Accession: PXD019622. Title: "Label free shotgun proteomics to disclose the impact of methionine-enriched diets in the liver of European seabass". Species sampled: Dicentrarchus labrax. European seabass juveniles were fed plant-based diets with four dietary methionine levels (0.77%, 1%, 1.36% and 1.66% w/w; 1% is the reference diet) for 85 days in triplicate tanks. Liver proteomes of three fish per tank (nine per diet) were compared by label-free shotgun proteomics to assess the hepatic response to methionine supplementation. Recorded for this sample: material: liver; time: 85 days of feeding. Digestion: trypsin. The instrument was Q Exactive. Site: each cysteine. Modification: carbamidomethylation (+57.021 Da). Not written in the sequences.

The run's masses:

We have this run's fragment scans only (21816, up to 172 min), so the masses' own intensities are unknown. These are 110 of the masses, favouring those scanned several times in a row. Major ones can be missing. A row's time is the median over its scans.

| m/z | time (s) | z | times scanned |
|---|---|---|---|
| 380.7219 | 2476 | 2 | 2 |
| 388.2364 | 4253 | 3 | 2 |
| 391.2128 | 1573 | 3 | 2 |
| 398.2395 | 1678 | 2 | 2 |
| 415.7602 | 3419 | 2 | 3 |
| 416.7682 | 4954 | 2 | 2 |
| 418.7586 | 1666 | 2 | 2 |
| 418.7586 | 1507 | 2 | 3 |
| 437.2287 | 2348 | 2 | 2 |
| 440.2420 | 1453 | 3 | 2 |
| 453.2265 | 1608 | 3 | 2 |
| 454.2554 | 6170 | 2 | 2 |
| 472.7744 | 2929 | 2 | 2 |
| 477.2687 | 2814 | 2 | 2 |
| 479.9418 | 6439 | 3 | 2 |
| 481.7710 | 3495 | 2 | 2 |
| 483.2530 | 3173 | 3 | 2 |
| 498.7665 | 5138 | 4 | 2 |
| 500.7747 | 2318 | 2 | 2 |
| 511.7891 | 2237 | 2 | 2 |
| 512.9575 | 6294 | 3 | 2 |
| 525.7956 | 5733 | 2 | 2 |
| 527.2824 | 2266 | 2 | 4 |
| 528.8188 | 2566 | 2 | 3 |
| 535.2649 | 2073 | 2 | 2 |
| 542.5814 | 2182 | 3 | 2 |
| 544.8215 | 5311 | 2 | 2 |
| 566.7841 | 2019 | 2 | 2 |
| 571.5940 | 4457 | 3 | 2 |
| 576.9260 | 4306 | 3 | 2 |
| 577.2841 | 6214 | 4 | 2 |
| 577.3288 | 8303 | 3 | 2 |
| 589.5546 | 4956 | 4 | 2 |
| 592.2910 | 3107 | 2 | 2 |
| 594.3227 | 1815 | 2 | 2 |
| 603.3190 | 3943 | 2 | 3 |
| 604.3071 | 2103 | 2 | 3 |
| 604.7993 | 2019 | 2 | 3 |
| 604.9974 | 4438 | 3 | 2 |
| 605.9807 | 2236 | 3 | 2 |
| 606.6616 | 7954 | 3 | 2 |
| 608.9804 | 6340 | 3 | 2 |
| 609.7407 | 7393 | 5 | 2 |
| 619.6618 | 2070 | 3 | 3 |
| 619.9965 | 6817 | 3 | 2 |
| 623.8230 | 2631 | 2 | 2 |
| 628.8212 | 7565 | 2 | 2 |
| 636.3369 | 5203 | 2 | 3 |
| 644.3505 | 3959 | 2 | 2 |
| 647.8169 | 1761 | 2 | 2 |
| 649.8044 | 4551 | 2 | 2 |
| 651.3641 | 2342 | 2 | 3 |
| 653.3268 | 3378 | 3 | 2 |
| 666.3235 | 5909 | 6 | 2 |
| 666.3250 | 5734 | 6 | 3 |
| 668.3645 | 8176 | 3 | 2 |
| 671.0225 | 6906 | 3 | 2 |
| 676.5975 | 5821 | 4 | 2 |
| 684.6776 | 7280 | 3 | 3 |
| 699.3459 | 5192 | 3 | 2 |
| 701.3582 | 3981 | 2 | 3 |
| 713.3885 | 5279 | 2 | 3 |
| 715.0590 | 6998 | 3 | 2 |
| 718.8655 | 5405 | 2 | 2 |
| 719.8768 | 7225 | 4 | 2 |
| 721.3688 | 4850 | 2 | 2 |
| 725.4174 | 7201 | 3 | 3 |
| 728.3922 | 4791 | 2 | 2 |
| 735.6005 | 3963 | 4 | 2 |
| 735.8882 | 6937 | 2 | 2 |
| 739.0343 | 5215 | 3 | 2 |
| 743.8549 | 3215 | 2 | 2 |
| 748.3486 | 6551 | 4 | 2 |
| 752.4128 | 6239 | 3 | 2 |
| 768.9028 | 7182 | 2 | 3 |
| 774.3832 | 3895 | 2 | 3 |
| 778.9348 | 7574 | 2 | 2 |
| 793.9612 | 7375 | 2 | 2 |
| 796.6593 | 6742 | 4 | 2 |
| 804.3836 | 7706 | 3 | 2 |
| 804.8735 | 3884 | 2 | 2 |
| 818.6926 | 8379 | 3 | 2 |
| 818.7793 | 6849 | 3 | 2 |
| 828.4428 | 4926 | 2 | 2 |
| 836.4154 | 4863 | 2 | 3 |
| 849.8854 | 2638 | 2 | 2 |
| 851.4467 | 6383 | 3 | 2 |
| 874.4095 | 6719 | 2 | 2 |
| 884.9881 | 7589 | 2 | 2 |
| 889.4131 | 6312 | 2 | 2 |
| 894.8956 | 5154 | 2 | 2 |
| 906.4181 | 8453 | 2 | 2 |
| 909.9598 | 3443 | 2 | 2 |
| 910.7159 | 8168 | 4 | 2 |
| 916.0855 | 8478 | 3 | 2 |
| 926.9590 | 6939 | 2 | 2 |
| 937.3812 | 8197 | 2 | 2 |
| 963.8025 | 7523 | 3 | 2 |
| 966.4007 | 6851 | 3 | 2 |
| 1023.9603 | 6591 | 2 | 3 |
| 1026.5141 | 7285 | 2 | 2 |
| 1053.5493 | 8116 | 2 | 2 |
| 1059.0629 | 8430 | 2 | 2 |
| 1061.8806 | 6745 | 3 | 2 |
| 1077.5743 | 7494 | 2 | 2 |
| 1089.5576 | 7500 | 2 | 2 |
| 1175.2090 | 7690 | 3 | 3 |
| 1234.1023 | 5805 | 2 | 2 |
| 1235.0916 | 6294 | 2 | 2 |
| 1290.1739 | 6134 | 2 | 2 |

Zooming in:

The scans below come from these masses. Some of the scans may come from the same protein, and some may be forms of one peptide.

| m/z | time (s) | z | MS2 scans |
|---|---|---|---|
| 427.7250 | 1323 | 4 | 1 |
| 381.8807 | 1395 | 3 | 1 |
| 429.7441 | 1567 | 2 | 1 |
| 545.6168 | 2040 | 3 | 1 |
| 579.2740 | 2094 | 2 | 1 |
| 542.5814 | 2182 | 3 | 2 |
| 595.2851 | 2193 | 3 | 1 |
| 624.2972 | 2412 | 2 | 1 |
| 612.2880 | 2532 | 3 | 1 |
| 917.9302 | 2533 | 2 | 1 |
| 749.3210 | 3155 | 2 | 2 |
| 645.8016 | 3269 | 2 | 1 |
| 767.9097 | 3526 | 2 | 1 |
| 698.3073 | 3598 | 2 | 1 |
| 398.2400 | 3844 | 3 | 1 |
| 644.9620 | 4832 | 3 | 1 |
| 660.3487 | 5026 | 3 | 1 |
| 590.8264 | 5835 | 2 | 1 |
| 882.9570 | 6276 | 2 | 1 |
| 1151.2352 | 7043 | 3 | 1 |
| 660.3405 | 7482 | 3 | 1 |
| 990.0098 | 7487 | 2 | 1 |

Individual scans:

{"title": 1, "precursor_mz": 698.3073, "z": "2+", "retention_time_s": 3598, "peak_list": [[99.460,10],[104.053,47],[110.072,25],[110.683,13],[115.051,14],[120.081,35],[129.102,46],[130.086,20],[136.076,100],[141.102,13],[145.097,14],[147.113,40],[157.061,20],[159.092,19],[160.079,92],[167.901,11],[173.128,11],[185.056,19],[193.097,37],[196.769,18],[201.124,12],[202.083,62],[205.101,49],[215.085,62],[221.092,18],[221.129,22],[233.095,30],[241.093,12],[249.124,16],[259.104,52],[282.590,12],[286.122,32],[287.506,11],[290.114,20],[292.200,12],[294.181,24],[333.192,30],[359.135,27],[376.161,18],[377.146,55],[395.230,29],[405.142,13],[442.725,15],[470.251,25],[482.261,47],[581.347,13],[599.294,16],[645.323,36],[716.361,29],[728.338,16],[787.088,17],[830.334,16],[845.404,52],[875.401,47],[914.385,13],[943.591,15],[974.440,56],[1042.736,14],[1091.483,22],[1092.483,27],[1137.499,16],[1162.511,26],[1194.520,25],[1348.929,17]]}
Interpreted peaks:
- y1 +K, 147.113
- y2 +F, 294.181
- y3 +T, 395.230
- y4 +S, 482.261
- y5 +Y, 645.323
- y6 +A, 716.361
- y7 +E, 845.404
- y8 +E, 974.440
- y10 +GY, 1194.520
- b2 +SN, 202.083
- b3 +G, 259.104
- y1-H2O, 129.102
- y1-NH3, 130.086
- b2-NH3, 185.056
- b3-H2O, 241.093
- b4-NH3, 405.142
- Imm-F, 120.081
- Imm-Y, 136.076
Candidates: {"SNGYEEAYSTFK": 0.99}
Protein: Lissencephaly-1 homolog (PAFAH1B1, A0A8P4G6P5)

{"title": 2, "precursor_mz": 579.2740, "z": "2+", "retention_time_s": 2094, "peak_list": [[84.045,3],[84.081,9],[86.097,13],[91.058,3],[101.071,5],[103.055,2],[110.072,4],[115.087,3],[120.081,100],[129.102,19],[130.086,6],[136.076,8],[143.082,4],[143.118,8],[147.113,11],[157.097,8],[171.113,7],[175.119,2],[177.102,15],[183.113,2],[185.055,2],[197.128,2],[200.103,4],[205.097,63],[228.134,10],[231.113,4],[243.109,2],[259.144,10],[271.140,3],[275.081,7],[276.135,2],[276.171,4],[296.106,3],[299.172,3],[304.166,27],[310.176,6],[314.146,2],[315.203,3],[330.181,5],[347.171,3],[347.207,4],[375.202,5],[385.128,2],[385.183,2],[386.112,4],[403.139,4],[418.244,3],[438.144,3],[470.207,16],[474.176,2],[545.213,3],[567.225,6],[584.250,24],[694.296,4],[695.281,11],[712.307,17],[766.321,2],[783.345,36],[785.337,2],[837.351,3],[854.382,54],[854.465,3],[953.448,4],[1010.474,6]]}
Interpreted peaks:
- y1 +K, 147.113
- y2 +Y, 310.176
- y3 +C, 470.207
- y4 +N, 584.250
- y5 +Q, 712.307
- y6 +A, 783.345
- y7 +A, 854.382
- y8 +V, 953.448
- y9 +G, 1010.474
- b2 +FG, 205.097
- b3 +V, 304.166
- b4 +A, 375.202
- y1-H2O, 129.102
- y1-NH3, 130.086
- y4-NH3, 567.225
- y5-NH3, 695.281
- y6-NH3, 766.321
- y7-NH3, 837.351
- a2, 177.102
- a3, 276.171
- a4, 347.207
- internal-AA-CO, 115.087
- internal-AA, 143.082
- internal-VA-CO, 143.118
- internal-GV, 157.097
- internal-VA, 171.113
- internal-AQ, 200.103
- internal-GVA, 228.134
- internal-QN, 243.109
- internal-AAQ, 271.140
- internal-NC, 275.081
- internal-GVAA, 299.172
- internal-AQN, 314.146
- internal-AAQN, 385.183
- internal-QNC, 403.139
- internal-NCY, 438.144
- internal-AQNC, 474.176
- Imm-Q-NH3, 84.045
- Imm-K-NH3, 84.081
- Imm-Q, 101.071
- Imm-F, 120.081
- Imm-Y, 136.076
Candidates: {"FGVAAQNCYK": 0.99}
Protein: Triosephosphate isomerase (tpi1b, A0A8C4EEL3)

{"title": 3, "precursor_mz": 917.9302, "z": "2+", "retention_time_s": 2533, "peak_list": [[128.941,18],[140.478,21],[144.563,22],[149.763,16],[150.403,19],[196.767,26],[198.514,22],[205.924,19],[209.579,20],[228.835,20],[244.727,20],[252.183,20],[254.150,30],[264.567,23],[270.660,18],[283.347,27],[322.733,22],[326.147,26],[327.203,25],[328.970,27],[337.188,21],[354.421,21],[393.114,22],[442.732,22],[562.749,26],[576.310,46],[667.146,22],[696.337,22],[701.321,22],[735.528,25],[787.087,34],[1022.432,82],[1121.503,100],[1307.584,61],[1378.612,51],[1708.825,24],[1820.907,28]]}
Interpreted peaks:
- y5, 576.310
- y9, 1022.432
- y10 +V, 1121.503
- y11 +W, 1307.584
- y12 +A, 1378.612
- b4-H2O, 326.147
Candidates: {"GQGTIAWVNCGDSEGRK": 0.90}
Protein: Protein disulfide-isomerase A5 (pdia5, A0A8C4E663)

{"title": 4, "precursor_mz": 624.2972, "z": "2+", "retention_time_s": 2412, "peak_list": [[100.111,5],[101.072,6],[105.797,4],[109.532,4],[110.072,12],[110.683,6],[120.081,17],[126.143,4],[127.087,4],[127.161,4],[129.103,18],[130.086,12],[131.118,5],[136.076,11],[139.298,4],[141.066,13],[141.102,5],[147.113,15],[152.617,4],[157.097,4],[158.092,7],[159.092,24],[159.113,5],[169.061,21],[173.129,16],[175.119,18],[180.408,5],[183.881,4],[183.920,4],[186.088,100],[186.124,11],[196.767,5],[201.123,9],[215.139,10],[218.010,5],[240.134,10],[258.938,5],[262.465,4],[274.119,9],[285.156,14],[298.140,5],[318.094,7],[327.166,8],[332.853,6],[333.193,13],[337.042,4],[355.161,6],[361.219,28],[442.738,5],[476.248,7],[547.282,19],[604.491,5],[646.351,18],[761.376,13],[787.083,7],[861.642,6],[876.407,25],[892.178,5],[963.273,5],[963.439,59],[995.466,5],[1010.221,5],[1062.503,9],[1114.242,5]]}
Interpreted peaks:
- y1 +R, 175.119
- y3 +SV, 361.219
- y4 +D, 476.248
- y5 +A, 547.282
- y6 +V, 646.351
- y7 +D, 761.376
- y8 +D, 876.407
- y9 +S, 963.439
- y10 +V, 1062.503
- b2 +AN, 186.088
- b3 +V, 285.156
- b2-NH3, 169.061
- b4-NH3, 355.161
- a2, 158.092
- internal-SDD, 318.094
Candidates: {"ANVSDDVADSVR": 0.99}
Protein: a variant or close relative of Triosephosphate isomerase (tpi1b, A0A8C4EEL3)

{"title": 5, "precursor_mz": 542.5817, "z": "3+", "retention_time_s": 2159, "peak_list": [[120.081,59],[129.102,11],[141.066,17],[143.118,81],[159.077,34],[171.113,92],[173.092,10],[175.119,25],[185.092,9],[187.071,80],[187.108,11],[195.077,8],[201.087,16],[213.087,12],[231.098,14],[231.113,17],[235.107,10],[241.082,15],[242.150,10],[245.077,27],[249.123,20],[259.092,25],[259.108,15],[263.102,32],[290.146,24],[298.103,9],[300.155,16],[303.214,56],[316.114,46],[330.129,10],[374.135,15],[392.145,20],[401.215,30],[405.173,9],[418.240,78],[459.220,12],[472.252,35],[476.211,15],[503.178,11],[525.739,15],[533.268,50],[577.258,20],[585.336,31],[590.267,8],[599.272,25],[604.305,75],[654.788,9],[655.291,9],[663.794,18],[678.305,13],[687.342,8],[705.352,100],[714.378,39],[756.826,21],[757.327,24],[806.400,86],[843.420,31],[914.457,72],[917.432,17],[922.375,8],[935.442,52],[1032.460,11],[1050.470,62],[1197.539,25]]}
Interpreted peaks:
- y2 +RK, 303.214
- y3 +D, 418.240
- y4 +D, 533.268
- y5 +A, 604.305
- y6 +T, 705.352
- y7 +T, 806.400
- y8 +E, 935.442
- y9 +D, 1050.470
- y9(2+), 525.739
- y10 +F, 1197.539
- y10(2+), 599.272
- y11(2+) +E, 663.794
- y13(2+) +GE, 756.826
- b2 +LG, 171.113
- b3 +E, 300.155
- y1-H2O, 129.102
- y3-NH3, 401.215
- y6-H2O, 687.342
- y8-H2O, 917.432
- y8-H2O(2+), 459.220
- y9-H2O, 1032.460
- y10-H2O(2+), 590.267
- y11-H2O(2+), 654.788
- a2, 143.118
- internal-GE-CO, 159.077
- internal-TA, 173.092
- internal-GE, 187.071
- internal-ET-H2O, 213.087
- internal-ET, 231.098
- internal-FD-CO, 235.107
- internal-EE-H2O, 241.082
- internal-DE, 245.077
- internal-EE, 259.092
- internal-FD, 263.102
- internal-GEE-H2O, 298.103
- internal-GEE, 316.114
- internal-EFD-H2O, 374.135
- internal-EFD, 392.145
- Imm-F, 120.081
- y11-H2O(2+)+i, 655.291
- y13(2+)+i, 757.327
Candidates: {"LGEEFDETTADDRK": 0.99}
Protein: Cellular retinoic acid-binding protein 1 (A0A8C4EBW9)
Further peaks fit a co-eluting peptide: AVAEELAPER [z=2] - y1 175.119, b3 242.150, y4 472.252, y5 585.336, y6 714.378, y7 843.420, y8 914.457

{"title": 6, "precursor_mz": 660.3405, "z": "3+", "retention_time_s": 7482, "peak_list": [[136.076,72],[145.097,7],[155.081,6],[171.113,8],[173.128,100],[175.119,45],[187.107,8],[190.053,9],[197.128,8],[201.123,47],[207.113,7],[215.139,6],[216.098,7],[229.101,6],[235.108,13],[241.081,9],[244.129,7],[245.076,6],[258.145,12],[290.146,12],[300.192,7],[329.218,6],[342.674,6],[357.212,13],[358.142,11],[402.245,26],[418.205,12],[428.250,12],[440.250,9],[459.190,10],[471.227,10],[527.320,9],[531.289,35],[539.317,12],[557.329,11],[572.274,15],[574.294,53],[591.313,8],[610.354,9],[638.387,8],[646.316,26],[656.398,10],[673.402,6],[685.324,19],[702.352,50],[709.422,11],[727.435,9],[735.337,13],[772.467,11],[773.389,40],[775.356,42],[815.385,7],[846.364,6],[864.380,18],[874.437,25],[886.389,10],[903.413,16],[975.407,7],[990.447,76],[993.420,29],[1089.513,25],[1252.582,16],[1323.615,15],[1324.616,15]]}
Interpreted peaks:
- y1 +R, 175.119
- y2 +D, 290.146
- y3 +Q, 418.205
- y4 +L, 531.289
- y5 +D, 646.316
- y6 +E, 775.356
- y7 +Q, 903.413
- y8 +S, 990.447
- y9 +V, 1089.513
- y10 +Y, 1252.582
- y11 +A, 1323.615
- b2 +TV, 201.123
- b3 +V, 300.192
- b6 +SGL, 557.329
- b7 +V, 656.398
- b8 +A, 727.435
- y7-NH3, 886.389
- b6-H2O, 539.317
- b7-H2O, 638.387
- b8-H2O, 709.422
- a2, 173.128
- internal-GL, 171.113
- internal-VS, 187.107
- internal-AY-CO, 207.113
- internal-SQ, 216.098
- internal-AY, 235.108
- internal-VSG, 244.129
- internal-ED, 245.076
- internal-SGL, 258.145
- internal-VSGL, 357.212
- Imm-Y, 136.076
- y11+i, 1324.616
Candidates: {"TVVSGLVAYVSQEDLQDR": 0.99}
Protein: Tyrosine--tRNA ligase (yars1, A0A8C4F954)

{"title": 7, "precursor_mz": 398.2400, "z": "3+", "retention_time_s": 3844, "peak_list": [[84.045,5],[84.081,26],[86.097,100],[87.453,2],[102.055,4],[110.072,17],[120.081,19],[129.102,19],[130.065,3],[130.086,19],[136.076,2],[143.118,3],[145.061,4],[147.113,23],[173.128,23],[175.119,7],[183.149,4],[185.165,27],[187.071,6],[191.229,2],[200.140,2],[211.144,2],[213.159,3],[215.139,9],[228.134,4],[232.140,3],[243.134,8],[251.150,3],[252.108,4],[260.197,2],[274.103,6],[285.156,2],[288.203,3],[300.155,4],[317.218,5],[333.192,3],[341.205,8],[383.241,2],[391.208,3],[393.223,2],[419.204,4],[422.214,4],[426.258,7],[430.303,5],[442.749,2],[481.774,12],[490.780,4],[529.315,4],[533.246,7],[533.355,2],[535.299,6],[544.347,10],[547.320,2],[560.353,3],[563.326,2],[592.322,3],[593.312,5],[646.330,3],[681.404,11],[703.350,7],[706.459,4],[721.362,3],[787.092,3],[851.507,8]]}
Interpreted peaks:
- y1 +K, 147.113
- y2 +I, 260.197
- y3 +G, 317.218
- y4 +L, 430.303
- y5 +N, 544.347
- y6 +H, 681.404
- y6(2+), 341.205
- y8 +GL, 851.507
- y8(2+), 426.258
- y9(2+) +E, 490.780
- y10(2+) +L, 547.320
- b2 +VL, 213.159
- y1-H2O, 129.102
- y1-NH3, 130.086
- y9-H2O(2+), 481.774
- a2, 185.165
- internal-EG, 187.071
- internal-NL-CO, 200.140
- internal-LE-CO, 215.139
- internal-NL, 228.134
- internal-LE, 243.134
- internal-LH, 251.150
- internal-HN, 252.108
- internal-NLG, 285.156
- internal-LEG, 300.155
- internal-GLHN, 422.214
- Imm-E-H2O, 84.045
- Imm-K-NH3, 84.081
- Imm-L/I, 86.097
- Imm-E, 102.055
- Imm-H, 110.072
Candidates: {"VLEGLHNLGIK": 0.99}
Protein: UDP-glucose ceramide glucosyltransferase-like 1 (uggt2, A0A8C4IHV4)

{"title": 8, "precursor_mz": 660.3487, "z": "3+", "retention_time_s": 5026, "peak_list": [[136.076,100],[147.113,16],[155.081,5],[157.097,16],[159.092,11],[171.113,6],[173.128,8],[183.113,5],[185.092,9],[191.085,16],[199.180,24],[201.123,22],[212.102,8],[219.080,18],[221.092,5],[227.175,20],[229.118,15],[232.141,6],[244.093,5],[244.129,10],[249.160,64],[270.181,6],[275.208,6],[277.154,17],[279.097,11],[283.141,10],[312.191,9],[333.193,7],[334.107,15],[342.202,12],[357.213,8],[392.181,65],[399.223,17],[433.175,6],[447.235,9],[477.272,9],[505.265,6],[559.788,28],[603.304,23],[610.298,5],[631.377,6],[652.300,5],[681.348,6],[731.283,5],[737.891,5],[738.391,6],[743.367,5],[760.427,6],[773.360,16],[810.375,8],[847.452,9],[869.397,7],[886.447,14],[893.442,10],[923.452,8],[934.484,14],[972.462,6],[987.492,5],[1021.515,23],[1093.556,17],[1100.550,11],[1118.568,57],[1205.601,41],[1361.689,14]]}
Interpreted peaks:
- y1 +K, 147.113
- y2 +K, 275.208
- y5 +NEL, 631.377
- y6 +E, 760.427
- y7 +S, 847.452
- y8 +S, 934.484
- y9 +S, 1021.515
- y10 +P, 1118.568
- y10(2+), 559.788
- y11 +S, 1205.601
- y11(2+), 603.304
- y13 +GV, 1361.689
- y13(2+), 681.348
- y14(2+) +L, 737.891
- b2 +LY, 277.154
- b3 +D, 392.181
- b4 +I, 505.265
- y10-H2O, 1100.550
- a2, 249.160
- a4, 477.272
- internal-GV, 157.097
- internal-LG, 171.113
- internal-SP, 185.092
- internal-IL-CO, 199.180
- internal-DI-CO, 201.123
- internal-IL, 227.175
- internal-DI, 229.118
- internal-EN, 244.093
- internal-GVS, 244.129
- internal-LGV, 270.181
- internal-YD, 279.097
- internal-DIL, 342.202
- internal-LGVS, 357.213
- internal-DILG, 399.223
- Imm-Y, 136.076
- y14(2+)+i, 738.391
Candidates: {"LYDILGVSPSSSENELKK": 0.99}
Protein: DnaJ homolog subfamily A member 2 (dnaja2a, A0A8C4F5Q2)

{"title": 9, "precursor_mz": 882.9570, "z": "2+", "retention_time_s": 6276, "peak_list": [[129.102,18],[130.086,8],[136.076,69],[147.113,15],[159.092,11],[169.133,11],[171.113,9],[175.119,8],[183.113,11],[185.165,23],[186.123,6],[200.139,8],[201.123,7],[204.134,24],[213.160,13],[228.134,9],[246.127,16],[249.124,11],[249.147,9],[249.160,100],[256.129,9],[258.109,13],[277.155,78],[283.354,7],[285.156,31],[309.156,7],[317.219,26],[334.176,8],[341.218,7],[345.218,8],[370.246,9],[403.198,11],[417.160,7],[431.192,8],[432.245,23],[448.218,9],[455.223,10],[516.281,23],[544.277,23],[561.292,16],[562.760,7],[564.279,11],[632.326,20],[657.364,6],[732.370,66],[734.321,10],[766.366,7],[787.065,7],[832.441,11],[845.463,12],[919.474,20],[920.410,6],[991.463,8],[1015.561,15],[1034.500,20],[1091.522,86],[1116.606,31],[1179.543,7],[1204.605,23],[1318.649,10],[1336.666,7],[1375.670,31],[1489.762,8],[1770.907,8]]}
Interpreted peaks:
- y1 +K, 147.113
- y2 +G, 204.134
- y3 +L, 317.219
- y4 +D, 432.245
- y5 +E, 561.292
- y6 +A, 632.326
- y8 +VT, 832.441
- y9 +S, 919.474
- y10 +D, 1034.500
- y11 +G, 1091.522
- y13 +NL, 1318.649
- y14 +G, 1375.670
- b2 +LY, 277.155
- y1-H2O, 129.102
- y1-NH3, 130.086
- y2-H2O, 186.123
- b5-NH3, 544.277
- b6-NH3, 657.364
- a2, 249.160
- internal-IG, 171.113
- internal-VT-H2O, 183.113
- internal-NL-CO, 200.139
- internal-VT, 201.123
- internal-NL, 228.134
- internal-IGN, 285.156
- internal-YIG, 334.176
- internal-TAED, 417.160
- internal-YIGN, 448.218
- Imm-Y, 136.076
Candidates: {"LYIGNLGDSVTAEDLGK": 0.99}
Protein: RRM domain-containing protein (A0A8P4G567)

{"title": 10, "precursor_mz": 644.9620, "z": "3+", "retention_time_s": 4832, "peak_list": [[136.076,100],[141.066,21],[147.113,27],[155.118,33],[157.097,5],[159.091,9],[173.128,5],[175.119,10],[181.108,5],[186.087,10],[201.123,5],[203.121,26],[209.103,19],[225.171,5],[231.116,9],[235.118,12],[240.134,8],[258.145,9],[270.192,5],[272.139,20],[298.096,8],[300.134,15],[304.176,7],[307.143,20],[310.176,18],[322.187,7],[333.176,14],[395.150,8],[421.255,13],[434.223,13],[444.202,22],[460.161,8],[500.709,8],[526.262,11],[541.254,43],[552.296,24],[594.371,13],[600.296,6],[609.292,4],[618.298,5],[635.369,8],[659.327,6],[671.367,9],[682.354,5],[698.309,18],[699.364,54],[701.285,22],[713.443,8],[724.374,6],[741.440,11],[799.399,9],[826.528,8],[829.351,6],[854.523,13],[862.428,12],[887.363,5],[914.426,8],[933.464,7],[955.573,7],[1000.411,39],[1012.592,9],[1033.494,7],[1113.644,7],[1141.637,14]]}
Interpreted peaks:
- y1 +K, 147.113
- y2 +C, 307.143
- y3 +H, 444.202
- y4 +P, 541.254
- y5 +C, 701.285
- y6 +W, 887.363
- y7 +P(+15.99), 1000.411
- y7(2+), 500.709
- b2 +HA, 209.103
- b3 +L, 322.187
- b4 +V, 421.255
- b5 +M, 552.296
- b6 +F, 699.364
- b7 +Y, 862.428
- b8 +A, 933.464
- b3-H2O, 304.176
- a2, 181.108
- a6, 671.367
- internal-VM-CO, 203.121
- internal-VM, 231.116
- internal-PH, 235.118
- internal-P(+15.99)W-CO, 272.139
- internal-HC, 298.096
- internal-P(+15.99)W, 300.134
- internal-CPH, 395.150
- internal-P(+15.99)WC, 460.161
- Imm-Y, 136.076
- Imm-W, 159.091
Candidates: {"HALVMFYAP(+15.99)WCPHCK": 0.75, "HALVMFYAPW(+15.99)CPHCK": 0.25}
Protein: Protein disulfide-isomerase A5 (pdia5, A0A8C4E663)

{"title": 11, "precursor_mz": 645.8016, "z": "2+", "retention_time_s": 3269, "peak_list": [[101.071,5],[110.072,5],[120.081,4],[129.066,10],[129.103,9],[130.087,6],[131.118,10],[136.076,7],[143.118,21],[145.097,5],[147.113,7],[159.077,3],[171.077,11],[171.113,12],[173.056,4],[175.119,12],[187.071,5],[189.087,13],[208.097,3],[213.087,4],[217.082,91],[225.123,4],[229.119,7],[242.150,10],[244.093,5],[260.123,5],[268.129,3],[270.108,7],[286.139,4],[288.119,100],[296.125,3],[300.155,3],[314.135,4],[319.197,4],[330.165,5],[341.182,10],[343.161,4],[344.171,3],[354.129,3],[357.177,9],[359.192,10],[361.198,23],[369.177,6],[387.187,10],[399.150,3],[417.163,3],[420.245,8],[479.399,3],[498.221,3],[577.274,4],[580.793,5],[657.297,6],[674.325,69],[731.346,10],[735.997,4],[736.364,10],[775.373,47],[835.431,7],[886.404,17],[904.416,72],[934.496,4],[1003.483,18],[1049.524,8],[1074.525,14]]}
Interpreted peaks:
- y1 +R, 175.119
- y2 +W, 361.198
- y4 +SE, 577.274
- y5 +P, 674.325
- y6 +T, 775.373
- y7 +E, 904.416
- y8 +V, 1003.483
- y9 +A, 1074.525
- b2 +TD, 217.082
- b3 +A, 288.119
- b4 +V, 387.187
- y2-NH3, 344.171
- y5-NH3, 657.297
- y7-H2O, 886.404
- b3-H2O, 270.108
- b4-H2O, 369.177
- b5-H2O, 498.221
- a2, 189.087
- a3, 260.123
- a4, 359.192
- internal-AV-CO, 143.118
- internal-DA-CO, 159.077
- internal-AV, 171.113
- internal-DA, 187.071
- internal-VE, 229.119
- internal-DAV, 286.139
- internal-PSE-H2O, 296.125
- internal-AVE, 300.155
- internal-PSE, 314.135
- internal-VET, 330.165
Candidates: {"TDAVETPSEWR": 0.99}
Protein: Eukaryotic translation initiation factor 3 subunit A (EIF3A, A0A8C4EDK6)
Further peaks fit a co-eluting peptide: IQDVVNMATTAK [z=2] - y1 147.113, b2 242.150, y3 319.197, b3 357.177, y4 420.245, y7 736.364, y8 835.431, y9 934.496, y10 1049.524

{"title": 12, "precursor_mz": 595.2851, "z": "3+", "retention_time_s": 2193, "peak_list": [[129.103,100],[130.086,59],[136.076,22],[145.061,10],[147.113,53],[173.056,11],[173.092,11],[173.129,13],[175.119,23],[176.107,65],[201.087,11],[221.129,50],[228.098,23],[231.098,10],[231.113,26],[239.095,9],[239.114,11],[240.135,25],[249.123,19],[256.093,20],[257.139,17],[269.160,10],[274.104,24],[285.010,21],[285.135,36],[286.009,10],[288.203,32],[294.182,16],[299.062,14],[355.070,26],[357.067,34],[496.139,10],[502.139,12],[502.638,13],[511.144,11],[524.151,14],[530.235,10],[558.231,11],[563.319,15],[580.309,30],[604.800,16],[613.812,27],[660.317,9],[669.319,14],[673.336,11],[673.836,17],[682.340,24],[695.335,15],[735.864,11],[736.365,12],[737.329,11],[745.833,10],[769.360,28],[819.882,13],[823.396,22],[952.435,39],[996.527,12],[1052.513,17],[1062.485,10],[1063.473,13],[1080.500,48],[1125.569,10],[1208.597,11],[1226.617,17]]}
Interpreted peaks:
- y1 +K, 147.113
- y2 +F, 294.182
- y5 +PAT, 563.319
- y8 +YNR, 996.527
- y9 +E, 1125.569
- y10 +T, 1226.617
- y10(2+), 613.812
- y11(2+) +H, 682.340
- b2 +DG, 173.056
- b3 +T, 274.104
- b5 +FH, 558.231
- b13(2+), 745.833
- y1-H2O, 129.103
- y1-NH3, 130.086
- y10-H2O, 1208.597
- y11-H2O(2+), 673.336
- b3-H2O, 256.093
- b13-NH3(2+), 737.329
- a2, 145.061
- a5, 530.235
- Imm-Y, 136.076
- y11-H2O(2+)+i, 673.836
Candidates: {"DGTFHTEYNRPATFK": 0.99}
Protein: Protein disulfide-isomerase A5 (pdia5, A0A8C4E663)

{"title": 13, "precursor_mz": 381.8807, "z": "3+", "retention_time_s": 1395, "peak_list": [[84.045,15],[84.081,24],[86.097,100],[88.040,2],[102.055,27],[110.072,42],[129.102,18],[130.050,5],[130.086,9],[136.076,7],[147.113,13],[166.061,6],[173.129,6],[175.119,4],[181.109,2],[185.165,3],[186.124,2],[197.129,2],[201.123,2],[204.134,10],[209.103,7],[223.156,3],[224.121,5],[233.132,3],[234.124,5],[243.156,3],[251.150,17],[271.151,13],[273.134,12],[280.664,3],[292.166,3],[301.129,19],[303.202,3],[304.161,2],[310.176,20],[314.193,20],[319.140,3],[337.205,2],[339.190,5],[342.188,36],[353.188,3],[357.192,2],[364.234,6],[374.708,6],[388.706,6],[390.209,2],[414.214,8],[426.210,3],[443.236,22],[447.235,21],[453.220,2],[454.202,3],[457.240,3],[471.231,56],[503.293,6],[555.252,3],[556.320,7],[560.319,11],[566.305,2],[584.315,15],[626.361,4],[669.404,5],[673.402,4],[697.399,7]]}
Interpreted peaks:
- y1 +K, 147.113
- y2 +Y, 310.176
- y3 +H, 447.235
- y3(2+), 224.121
- y4 +L, 560.319
- y4(2+), 280.664
- y5 +L, 673.402
- y5(2+), 337.205
- b3 +RGG, 271.151
- b4 +A, 342.188
- b5 +E, 471.231
- b6 +L, 584.315
- b7 +L, 697.399
- y1-H2O, 129.102
- y1-NH3, 130.086
- y2-H2O, 292.166
- y8-NH3(2+), 457.240
- b5-H2O, 453.220
- b5-NH3, 454.202
- b6-H2O, 566.305
- a3, 243.156
- a4, 314.193
- a5, 443.236
- a6, 556.320
- a7, 669.404
- internal-LH-CO, 223.156
- internal-LH, 251.150
- internal-HY-CO, 273.134
- internal-HY, 301.129
- internal-LLH, 364.234
- internal-LHY, 414.214
- Imm-E-H2O, 84.045
- Imm-K-NH3, 84.081
- Imm-L/I, 86.097
- Imm-E, 102.055
- Imm-H, 110.072
- Imm-Y, 136.076
Candidates: {"RGGAELLHYK": 0.99}
Protein: Protein disulfide-isomerase A5 (pdia5, A0A8C4E663)

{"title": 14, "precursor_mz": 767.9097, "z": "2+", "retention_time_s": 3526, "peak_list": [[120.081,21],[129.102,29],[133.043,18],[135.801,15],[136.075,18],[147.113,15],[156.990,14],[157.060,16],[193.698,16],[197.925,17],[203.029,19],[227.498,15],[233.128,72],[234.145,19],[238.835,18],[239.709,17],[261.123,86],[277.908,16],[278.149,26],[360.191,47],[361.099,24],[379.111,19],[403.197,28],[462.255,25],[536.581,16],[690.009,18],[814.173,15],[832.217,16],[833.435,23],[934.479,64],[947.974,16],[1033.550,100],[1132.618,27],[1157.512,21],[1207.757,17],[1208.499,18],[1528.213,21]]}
Interpreted peaks:
- y1 +K, 147.113
- y8, 833.435
- y9 +T, 934.479
- y10 +V, 1033.550
- y11 +V, 1132.618
- b4, 403.197
- y1-H2O, 129.102
- internal-PYV, 360.191
- Imm-Y, 136.075
Candidates: {"AAPYVVTGSVDQTVK": 0.90}
Protein: Lissencephaly-1 homolog (PAFAH1B1, A0A8P4G6P5)

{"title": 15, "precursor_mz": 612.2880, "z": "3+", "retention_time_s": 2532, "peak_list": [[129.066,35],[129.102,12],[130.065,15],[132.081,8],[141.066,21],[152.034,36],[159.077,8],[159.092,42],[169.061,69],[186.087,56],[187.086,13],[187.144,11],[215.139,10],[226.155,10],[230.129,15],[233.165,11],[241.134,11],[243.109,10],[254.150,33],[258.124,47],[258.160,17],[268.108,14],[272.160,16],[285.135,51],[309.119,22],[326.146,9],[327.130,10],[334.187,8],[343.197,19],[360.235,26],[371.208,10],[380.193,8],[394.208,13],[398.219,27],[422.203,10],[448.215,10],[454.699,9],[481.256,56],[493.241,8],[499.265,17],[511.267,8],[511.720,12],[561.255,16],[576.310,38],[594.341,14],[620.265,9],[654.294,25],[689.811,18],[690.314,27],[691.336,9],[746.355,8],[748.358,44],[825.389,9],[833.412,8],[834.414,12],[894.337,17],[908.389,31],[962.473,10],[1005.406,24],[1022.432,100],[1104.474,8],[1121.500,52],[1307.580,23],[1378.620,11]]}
Same neutral mass as scan 3, in a different charge state and at about the same time. The peaks in common include that scan's y5, y9, y10, y11 and y12.
Interpreted peaks:
- y3 +GRK, 360.235
- y5 +SE, 576.310
- y6 +D, 691.336
- y7 +G, 748.358
- y8 +C, 908.389
- y8(2+), 454.699
- y9 +N, 1022.432
- y9(2+), 511.720
- y10 +V, 1121.500
- y10(2+), 561.255
- y11 +W, 1307.580
- y11(2+), 654.294
- y12 +A, 1378.620
- y12(2+), 689.811
- y13(2+) +I, 746.355
- y15(2+) +GT, 825.389
- b2 +GQ, 186.087
- b3 +G, 243.109
- y1-H2O, 129.102
- y9-NH3, 1005.406
- y10-NH3, 1104.474
- b2-NH3, 169.061
- b4-H2O, 326.146
- b4-NH3, 327.130
- internal-GT-H2O, 141.066
- internal-GT, 159.077
- internal-TI-CO, 187.144
- internal-TI, 215.139
- internal-AW-CO, 230.129
- internal-GTI-H2O, 254.150
- internal-AW, 258.124
- internal-GTI, 272.160
- internal-GTIA, 343.197
- internal-IAW, 371.208
- Imm-W, 159.092
- y12(2+)+i, 690.314
Candidates: {"GQGTIAWVNCGDSEGRK": 0.99}
Protein: Protein disulfide-isomerase A5 (pdia5, A0A8C4E663)

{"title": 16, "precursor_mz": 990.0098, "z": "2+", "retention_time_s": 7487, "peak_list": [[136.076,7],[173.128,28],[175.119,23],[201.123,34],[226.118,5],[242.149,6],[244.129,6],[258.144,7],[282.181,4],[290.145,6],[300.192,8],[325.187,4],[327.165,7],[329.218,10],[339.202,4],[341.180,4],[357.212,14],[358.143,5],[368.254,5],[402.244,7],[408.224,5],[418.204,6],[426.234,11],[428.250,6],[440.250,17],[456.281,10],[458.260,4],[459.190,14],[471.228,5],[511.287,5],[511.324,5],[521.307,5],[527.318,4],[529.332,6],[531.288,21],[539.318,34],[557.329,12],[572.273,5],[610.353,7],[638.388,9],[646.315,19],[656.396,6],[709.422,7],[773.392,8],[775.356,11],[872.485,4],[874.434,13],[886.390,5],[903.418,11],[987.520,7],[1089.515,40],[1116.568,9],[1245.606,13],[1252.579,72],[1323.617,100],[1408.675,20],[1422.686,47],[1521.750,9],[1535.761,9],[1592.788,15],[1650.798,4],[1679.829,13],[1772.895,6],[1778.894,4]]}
The same neutral mass as scan 6, in a different charge state and at about the same time. Recurring here: scan 6's y3, y4, y5, y6, y7, y9, y10 and y11.
Interpreted peaks:
- y1 +R, 175.119
- y2 +D, 290.145
- y3 +Q, 418.204
- y4 +L, 531.288
- y5 +D, 646.315
- y6 +E, 775.356
- y7 +Q, 903.418
- y9 +VS, 1089.515
- y10 +Y, 1252.579
- y11 +A, 1323.617
- y12 +V, 1422.686
- y13 +L, 1535.761
- y14 +G, 1592.788
- y15 +S, 1679.829
- y16 +V, 1778.894
- b2 +TV, 201.123
- b3 +V, 300.192
- b6 +SGL, 557.329
- b7 +V, 656.396
- y7-NH3, 886.390
- b3-H2O, 282.181
- b5-H2O, 426.234
- b6-H2O, 539.318
- b7-H2O, 638.388
- b8-H2O, 709.422
- b9-H2O, 872.485
- a2, 173.128
- a6, 529.332
- internal-VSG-H2O, 226.118
- internal-LQ, 242.149
- internal-VSG, 244.129
- internal-SGL, 258.144
- internal-VSGL, 357.212
- Imm-Y, 136.076
Candidates: {"TVVSGLVAYVSQEDLQDR": 0.99}
Protein: Tyrosine--tRNA ligase (yars1, A0A8C4F954)

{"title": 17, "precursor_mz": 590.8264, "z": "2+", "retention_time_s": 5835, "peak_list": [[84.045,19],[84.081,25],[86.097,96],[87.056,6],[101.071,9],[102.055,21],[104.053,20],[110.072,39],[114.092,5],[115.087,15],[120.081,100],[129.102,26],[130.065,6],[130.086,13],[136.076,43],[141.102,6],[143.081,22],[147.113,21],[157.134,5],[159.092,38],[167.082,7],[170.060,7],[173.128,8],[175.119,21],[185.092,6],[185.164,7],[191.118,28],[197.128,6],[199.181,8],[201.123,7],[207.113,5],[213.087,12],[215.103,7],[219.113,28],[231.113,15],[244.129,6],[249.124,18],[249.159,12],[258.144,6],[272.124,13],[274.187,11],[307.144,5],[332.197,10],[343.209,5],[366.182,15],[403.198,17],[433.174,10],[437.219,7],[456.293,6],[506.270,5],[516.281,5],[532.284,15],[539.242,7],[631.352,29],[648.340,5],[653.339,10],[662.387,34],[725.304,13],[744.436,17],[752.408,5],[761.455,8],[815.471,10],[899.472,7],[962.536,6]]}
Interpreted peaks:
- y1 +R, 175.119
- y2 +V, 274.187
- y5 +SNG, 532.284
- y6 +V, 631.352
- y7 +L, 744.436
- y8 +A, 815.471
- y9 +F, 962.536
- b2 +AF, 219.113
- b3 +F, 366.182
- b4 +A, 437.219
- a2, 191.118
- internal-FAL, 332.197
- Imm-L/I, 86.097
- Imm-N, 87.056
- Imm-F, 120.081
Candidates: {"AFFALVSNGVR": 0.99}
Protein: 5'-AMP-activated protein kinase subunit gamma-1 (prkag1, A0A8C4DZR1)
Further peaks fit a co-eluting peptide: APDFVFYAPR [z=2] - y3 343.209, y4 506.270, y5 653.339, y6 752.408, y7 899.472

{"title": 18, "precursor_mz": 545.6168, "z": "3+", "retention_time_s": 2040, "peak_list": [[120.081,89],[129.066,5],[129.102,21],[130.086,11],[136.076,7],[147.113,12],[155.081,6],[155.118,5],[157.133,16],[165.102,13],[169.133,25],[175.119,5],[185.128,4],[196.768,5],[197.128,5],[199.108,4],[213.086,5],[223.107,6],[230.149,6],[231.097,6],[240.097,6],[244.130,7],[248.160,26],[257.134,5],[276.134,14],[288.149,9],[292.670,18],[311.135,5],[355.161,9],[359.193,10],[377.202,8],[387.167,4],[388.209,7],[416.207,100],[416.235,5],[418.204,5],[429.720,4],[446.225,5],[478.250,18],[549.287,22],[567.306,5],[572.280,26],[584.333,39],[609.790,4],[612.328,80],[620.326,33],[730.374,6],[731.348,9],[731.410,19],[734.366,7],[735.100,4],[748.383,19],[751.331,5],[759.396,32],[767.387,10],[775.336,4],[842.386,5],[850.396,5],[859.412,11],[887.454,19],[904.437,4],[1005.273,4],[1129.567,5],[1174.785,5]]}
Interpreted peaks:
- y1 +K, 147.113
- y2 +T, 248.160
- y3 +E, 377.202
- y4 +T, 478.250
- y5 +A, 549.287
- y6 +A, 620.326
- y7 +Q, 748.383
- b2 +RM, 288.149
- b3 +Q, 416.207
- b4(2+) +P, 257.134
- b5 +V, 612.328
- b6 +F, 759.396
- b7 +Q, 887.454
- y1-H2O, 129.102
- y1-NH3, 130.086
- y2-H2O, 230.149
- y3-H2O, 359.193
- y7-H2O, 730.374
- y8-NH3, 859.412
- y8-H2O(2+), 429.720
- a3, 388.209
- a5, 584.333
- internal-PV-CO, 169.133
- internal-PV, 197.128
- internal-TE-H2O, 213.086
- internal-TE, 231.097
- internal-AAT, 244.130
- internal-FQ, 276.134
- Imm-F, 120.081
Candidates: {"RMQPVFQQAATETK": 0.99}
Protein: Protein disulfide-isomerase A5 (pdia5, A0A8C4E663)

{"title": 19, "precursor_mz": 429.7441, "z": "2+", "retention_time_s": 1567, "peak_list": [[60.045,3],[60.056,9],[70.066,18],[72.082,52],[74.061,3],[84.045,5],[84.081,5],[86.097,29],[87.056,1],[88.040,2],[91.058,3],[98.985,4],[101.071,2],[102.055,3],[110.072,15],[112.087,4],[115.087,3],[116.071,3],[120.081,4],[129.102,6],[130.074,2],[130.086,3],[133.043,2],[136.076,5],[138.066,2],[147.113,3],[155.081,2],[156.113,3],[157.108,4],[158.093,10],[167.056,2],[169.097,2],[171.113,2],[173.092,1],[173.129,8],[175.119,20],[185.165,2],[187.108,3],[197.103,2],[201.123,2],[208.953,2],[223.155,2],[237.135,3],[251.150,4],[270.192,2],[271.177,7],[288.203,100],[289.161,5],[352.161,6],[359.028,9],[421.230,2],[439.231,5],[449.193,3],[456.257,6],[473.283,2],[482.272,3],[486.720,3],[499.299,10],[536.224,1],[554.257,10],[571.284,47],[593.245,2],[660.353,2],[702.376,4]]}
Interpreted peaks:
- y1 +R, 175.119
- y2 +L, 288.203
- y6, 702.376
- b4, 456.257
- b5 +D, 571.284
- y1-H2O, 157.108
- y1-NH3, 158.093
- y2-H2O, 270.192
- y2-NH3, 271.177
- b2-NH3, 197.103
- b4-NH3, 439.231
- b5-NH3, 554.257
- prec-NH3(2+), 421.230
- internal-GL, 171.113
- Imm-E-H2O, 84.045
- Imm-L/I, 86.097
- Imm-D, 88.040
- Imm-E, 102.055
- Imm-R-NH3, 112.087
Candidates: {"RGLEDLR": 0.75, "anything else": 0.25}
Protein: Eukaryotic translation initiation factor 3 subunit A (EIF3A, A0A8C4EDK6), if the peptide is right

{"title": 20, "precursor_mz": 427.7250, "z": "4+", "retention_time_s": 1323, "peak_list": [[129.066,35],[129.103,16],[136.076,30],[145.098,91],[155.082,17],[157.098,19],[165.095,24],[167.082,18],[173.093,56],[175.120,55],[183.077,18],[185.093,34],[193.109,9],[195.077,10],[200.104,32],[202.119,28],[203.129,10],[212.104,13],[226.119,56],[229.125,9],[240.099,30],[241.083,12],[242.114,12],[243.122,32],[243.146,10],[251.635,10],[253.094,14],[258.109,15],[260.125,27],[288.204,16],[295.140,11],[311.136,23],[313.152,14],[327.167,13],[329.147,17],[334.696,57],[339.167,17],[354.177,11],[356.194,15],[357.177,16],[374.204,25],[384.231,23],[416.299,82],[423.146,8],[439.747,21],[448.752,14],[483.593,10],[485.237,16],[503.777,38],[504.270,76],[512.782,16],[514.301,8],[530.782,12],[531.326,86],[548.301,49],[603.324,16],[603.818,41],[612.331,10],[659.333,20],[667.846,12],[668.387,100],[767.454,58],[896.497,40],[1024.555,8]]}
Interpreted peaks:
- y1 +R, 175.120
- y2 +L, 288.204
- y3 +K, 416.299
- y4 +D, 531.326
- y5 +H, 668.387
- y5(2+), 334.696
- y6 +V, 767.454
- y6(2+), 384.231
- y7 +E, 896.497
- y7(2+), 448.752
- y8 +Q, 1024.555
- y8(2+), 512.782
- y9(2+) +A, 548.301
- y10(2+) +Q, 612.331
- y12(3+) +PQ, 483.593
- b2 +TA, 173.093
- b3 +S, 260.125
- b4 +P, 357.177
- b5 +Q, 485.237
- y4-NH3, 514.301
- y7-H2O(2+), 439.747
- y8-H2O(2+), 503.777
- y8-NH3(2+), 504.270
- y10-H2O(2+), 603.324
- y10-NH3(2+), 603.818
- y11-NH3(2+), 667.846
- b2-H2O, 155.082
- b3-H2O, 242.114
- b4-H2O, 339.167
- a2, 145.098
- internal-SP-CO, 157.098
- internal-SP-H2O, 167.082
- internal-SP, 185.093
- internal-QA, 200.104
- internal-PQ, 226.119
- internal-QE-H2O, 240.099
- internal-HD, 253.094
- internal-QE, 258.109
- internal-SPQ-H2O, 295.140
- internal-AQE-H2O, 311.136
- internal-SPQ, 313.152
- internal-AQE, 329.147
- internal-PQQ, 354.177
Candidates: {"TASPQQAQEVHDKLR": 0.99}
Protein: Triosephosphate isomerase (tpi1b, A0A8C4EEL3)

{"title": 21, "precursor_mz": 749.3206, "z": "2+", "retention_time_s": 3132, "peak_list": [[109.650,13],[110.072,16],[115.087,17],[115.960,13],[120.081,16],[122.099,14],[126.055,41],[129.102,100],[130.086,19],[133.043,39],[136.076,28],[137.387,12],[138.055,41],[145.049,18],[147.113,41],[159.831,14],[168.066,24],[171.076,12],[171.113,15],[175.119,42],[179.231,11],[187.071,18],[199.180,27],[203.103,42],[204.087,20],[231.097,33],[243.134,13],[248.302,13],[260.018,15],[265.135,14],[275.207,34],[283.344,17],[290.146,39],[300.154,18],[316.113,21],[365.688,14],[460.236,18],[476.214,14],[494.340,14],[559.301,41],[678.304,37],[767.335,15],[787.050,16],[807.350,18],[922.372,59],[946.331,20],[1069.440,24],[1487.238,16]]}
Relative to scan 5, this peptide measures about 128.10 Da lighter. Shared peaks include that scan's b2 and b3. Shifted by that mass: scan 5's y2 to 175.119 (y1 here), y3 to 290.146 (y2 here), y5 to 476.214 (y4 here), y7 to 678.304 (y6 here), y8 to 807.350 (y7 here).
Interpreted peaks:
- y1 +R, 175.119
- y2 +D, 290.146
- y4 +AD, 476.214
- y6 +TT, 678.304
- y7 +E, 807.350
- y8 +D, 922.372
- y9 +F, 1069.440
- b2 +LG, 171.113
- b3 +E, 300.154
- internal-GEE, 316.113
- Imm-F, 120.081
Candidates: {"LGEEFDETTADDR": 0.99}
Protein: Cellular retinoic acid-binding protein 1 (A0A8C4EBW9)

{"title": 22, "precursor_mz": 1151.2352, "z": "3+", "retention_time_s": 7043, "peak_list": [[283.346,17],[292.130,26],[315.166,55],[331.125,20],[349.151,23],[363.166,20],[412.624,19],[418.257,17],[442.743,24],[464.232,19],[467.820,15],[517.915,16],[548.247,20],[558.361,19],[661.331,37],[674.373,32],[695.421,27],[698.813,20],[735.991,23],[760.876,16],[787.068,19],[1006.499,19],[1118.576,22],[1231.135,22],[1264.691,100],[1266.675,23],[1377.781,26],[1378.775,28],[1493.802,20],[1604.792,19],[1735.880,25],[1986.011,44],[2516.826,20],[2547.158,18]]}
Interpreted peaks:
- y5, 558.361
- y6 +H, 695.421
- y11, 1264.691
- y12 +L, 1377.781
- y15 +DQD, 1735.880
- y22(2+), 1231.135
- b3 +GQY, 349.151
- b5 +QA, 548.247
- b6 +L, 661.331
- internal-NSL, 315.166
- internal-SQD, 331.125
- internal-YQA, 363.166
- y12+i, 1378.775
Candidates: {"GQYQALSQDPNSLSNLDQDLPNNMIHQVAIK": 0.90}
Protein: UDP-glucose ceramide glucosyltransferase-like 1 (uggt2, A0A8C4IHV4)

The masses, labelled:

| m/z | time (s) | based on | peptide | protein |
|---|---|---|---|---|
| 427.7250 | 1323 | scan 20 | TASPQQAQEVHDKLR | tpi1b |
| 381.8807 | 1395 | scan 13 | RGGAELLHYK | pdia5 |
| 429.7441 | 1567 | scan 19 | RGLEDLR (uncertain) | EIF3A, if the peptide is right |
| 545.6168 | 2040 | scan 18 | RMQPVFQQAATETK | pdia5 |
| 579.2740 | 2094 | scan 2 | FGVAAQNCYK | tpi1b |
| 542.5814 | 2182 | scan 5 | LGEEFDETTADDRK | Cellular retinoic acid-binding protein 1 (A0A8C4EBW9) |
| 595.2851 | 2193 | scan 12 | DGTFHTEYNRPATFK | pdia5 |
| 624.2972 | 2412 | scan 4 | ANVSDDVADSVR | a variant or close relative of tpi1b |
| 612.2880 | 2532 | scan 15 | GQGTIAWVNCGDSEGRK | pdia5 |
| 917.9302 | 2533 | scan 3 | GQGTIAWVNCGDSEGRK | pdia5 |
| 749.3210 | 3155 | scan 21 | LGEEFDETTADDR | Cellular retinoic acid-binding protein 1 (A0A8C4EBW9) |
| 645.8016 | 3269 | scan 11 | TDAVETPSEWR | EIF3A |
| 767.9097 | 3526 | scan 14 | AAPYVVTGSVDQTVK | PAFAH1B1 |
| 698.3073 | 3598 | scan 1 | SNGYEEAYSTFK | PAFAH1B1 |
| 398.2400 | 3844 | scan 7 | VLEGLHNLGIK | uggt2 |
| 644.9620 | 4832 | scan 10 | HALVMFYAP(+15.99)WCPHCK (site uncertain) | pdia5 |
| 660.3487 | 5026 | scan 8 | LYDILGVSPSSSENELKK | dnaja2a |
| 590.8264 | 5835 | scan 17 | AFFALVSNGVR | prkag1 |
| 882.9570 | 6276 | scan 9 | LYIGNLGDSVTAEDLGK | RRM domain-containing protein (A0A8P4G567) |
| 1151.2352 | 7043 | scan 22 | GQYQALSQDPNSLSNLDQDLPNNMIHQVAIK | uggt2 |
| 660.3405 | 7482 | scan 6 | TVVSGLVAYVSQEDLQDR | yars1 |
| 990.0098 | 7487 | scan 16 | TVVSGLVAYVSQEDLQDR | yars1 |

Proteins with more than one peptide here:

- Scans 1 and 14: 2 peptides of Lissencephaly-1 homolog (PAFAH1B1, A0A8P4G6P5). These scans cover residues 7-18 and 377-391 of its 396 residues.
- Scans 2, 4 and 20: 3 peptides of Triosephosphate isomerase (tpi1b, A0A8C4EEL3) or of its close relatives.
- Scans 3, 10, 12, 13, 15 and 18: 5 peptides of Protein disulfide-isomerase A5 (pdia5, A0A8C4E663). These scans cover residues 84-100, 113-137, 195-208 and 425-439 of its 528 residues.
- Scans 5 and 21: 2 peptides of Cellular retinoic acid-binding protein 1 (A0A8C4EBW9). These scans cover residues 125-138 of its 191 residues.
- Scans 7 and 22: 2 peptides of UDP-glucose ceramide glucosyltransferase-like 1 (uggt2, A0A8C4IHV4). These scans cover residues 396-406 and 1430-1460 of its 1549 residues.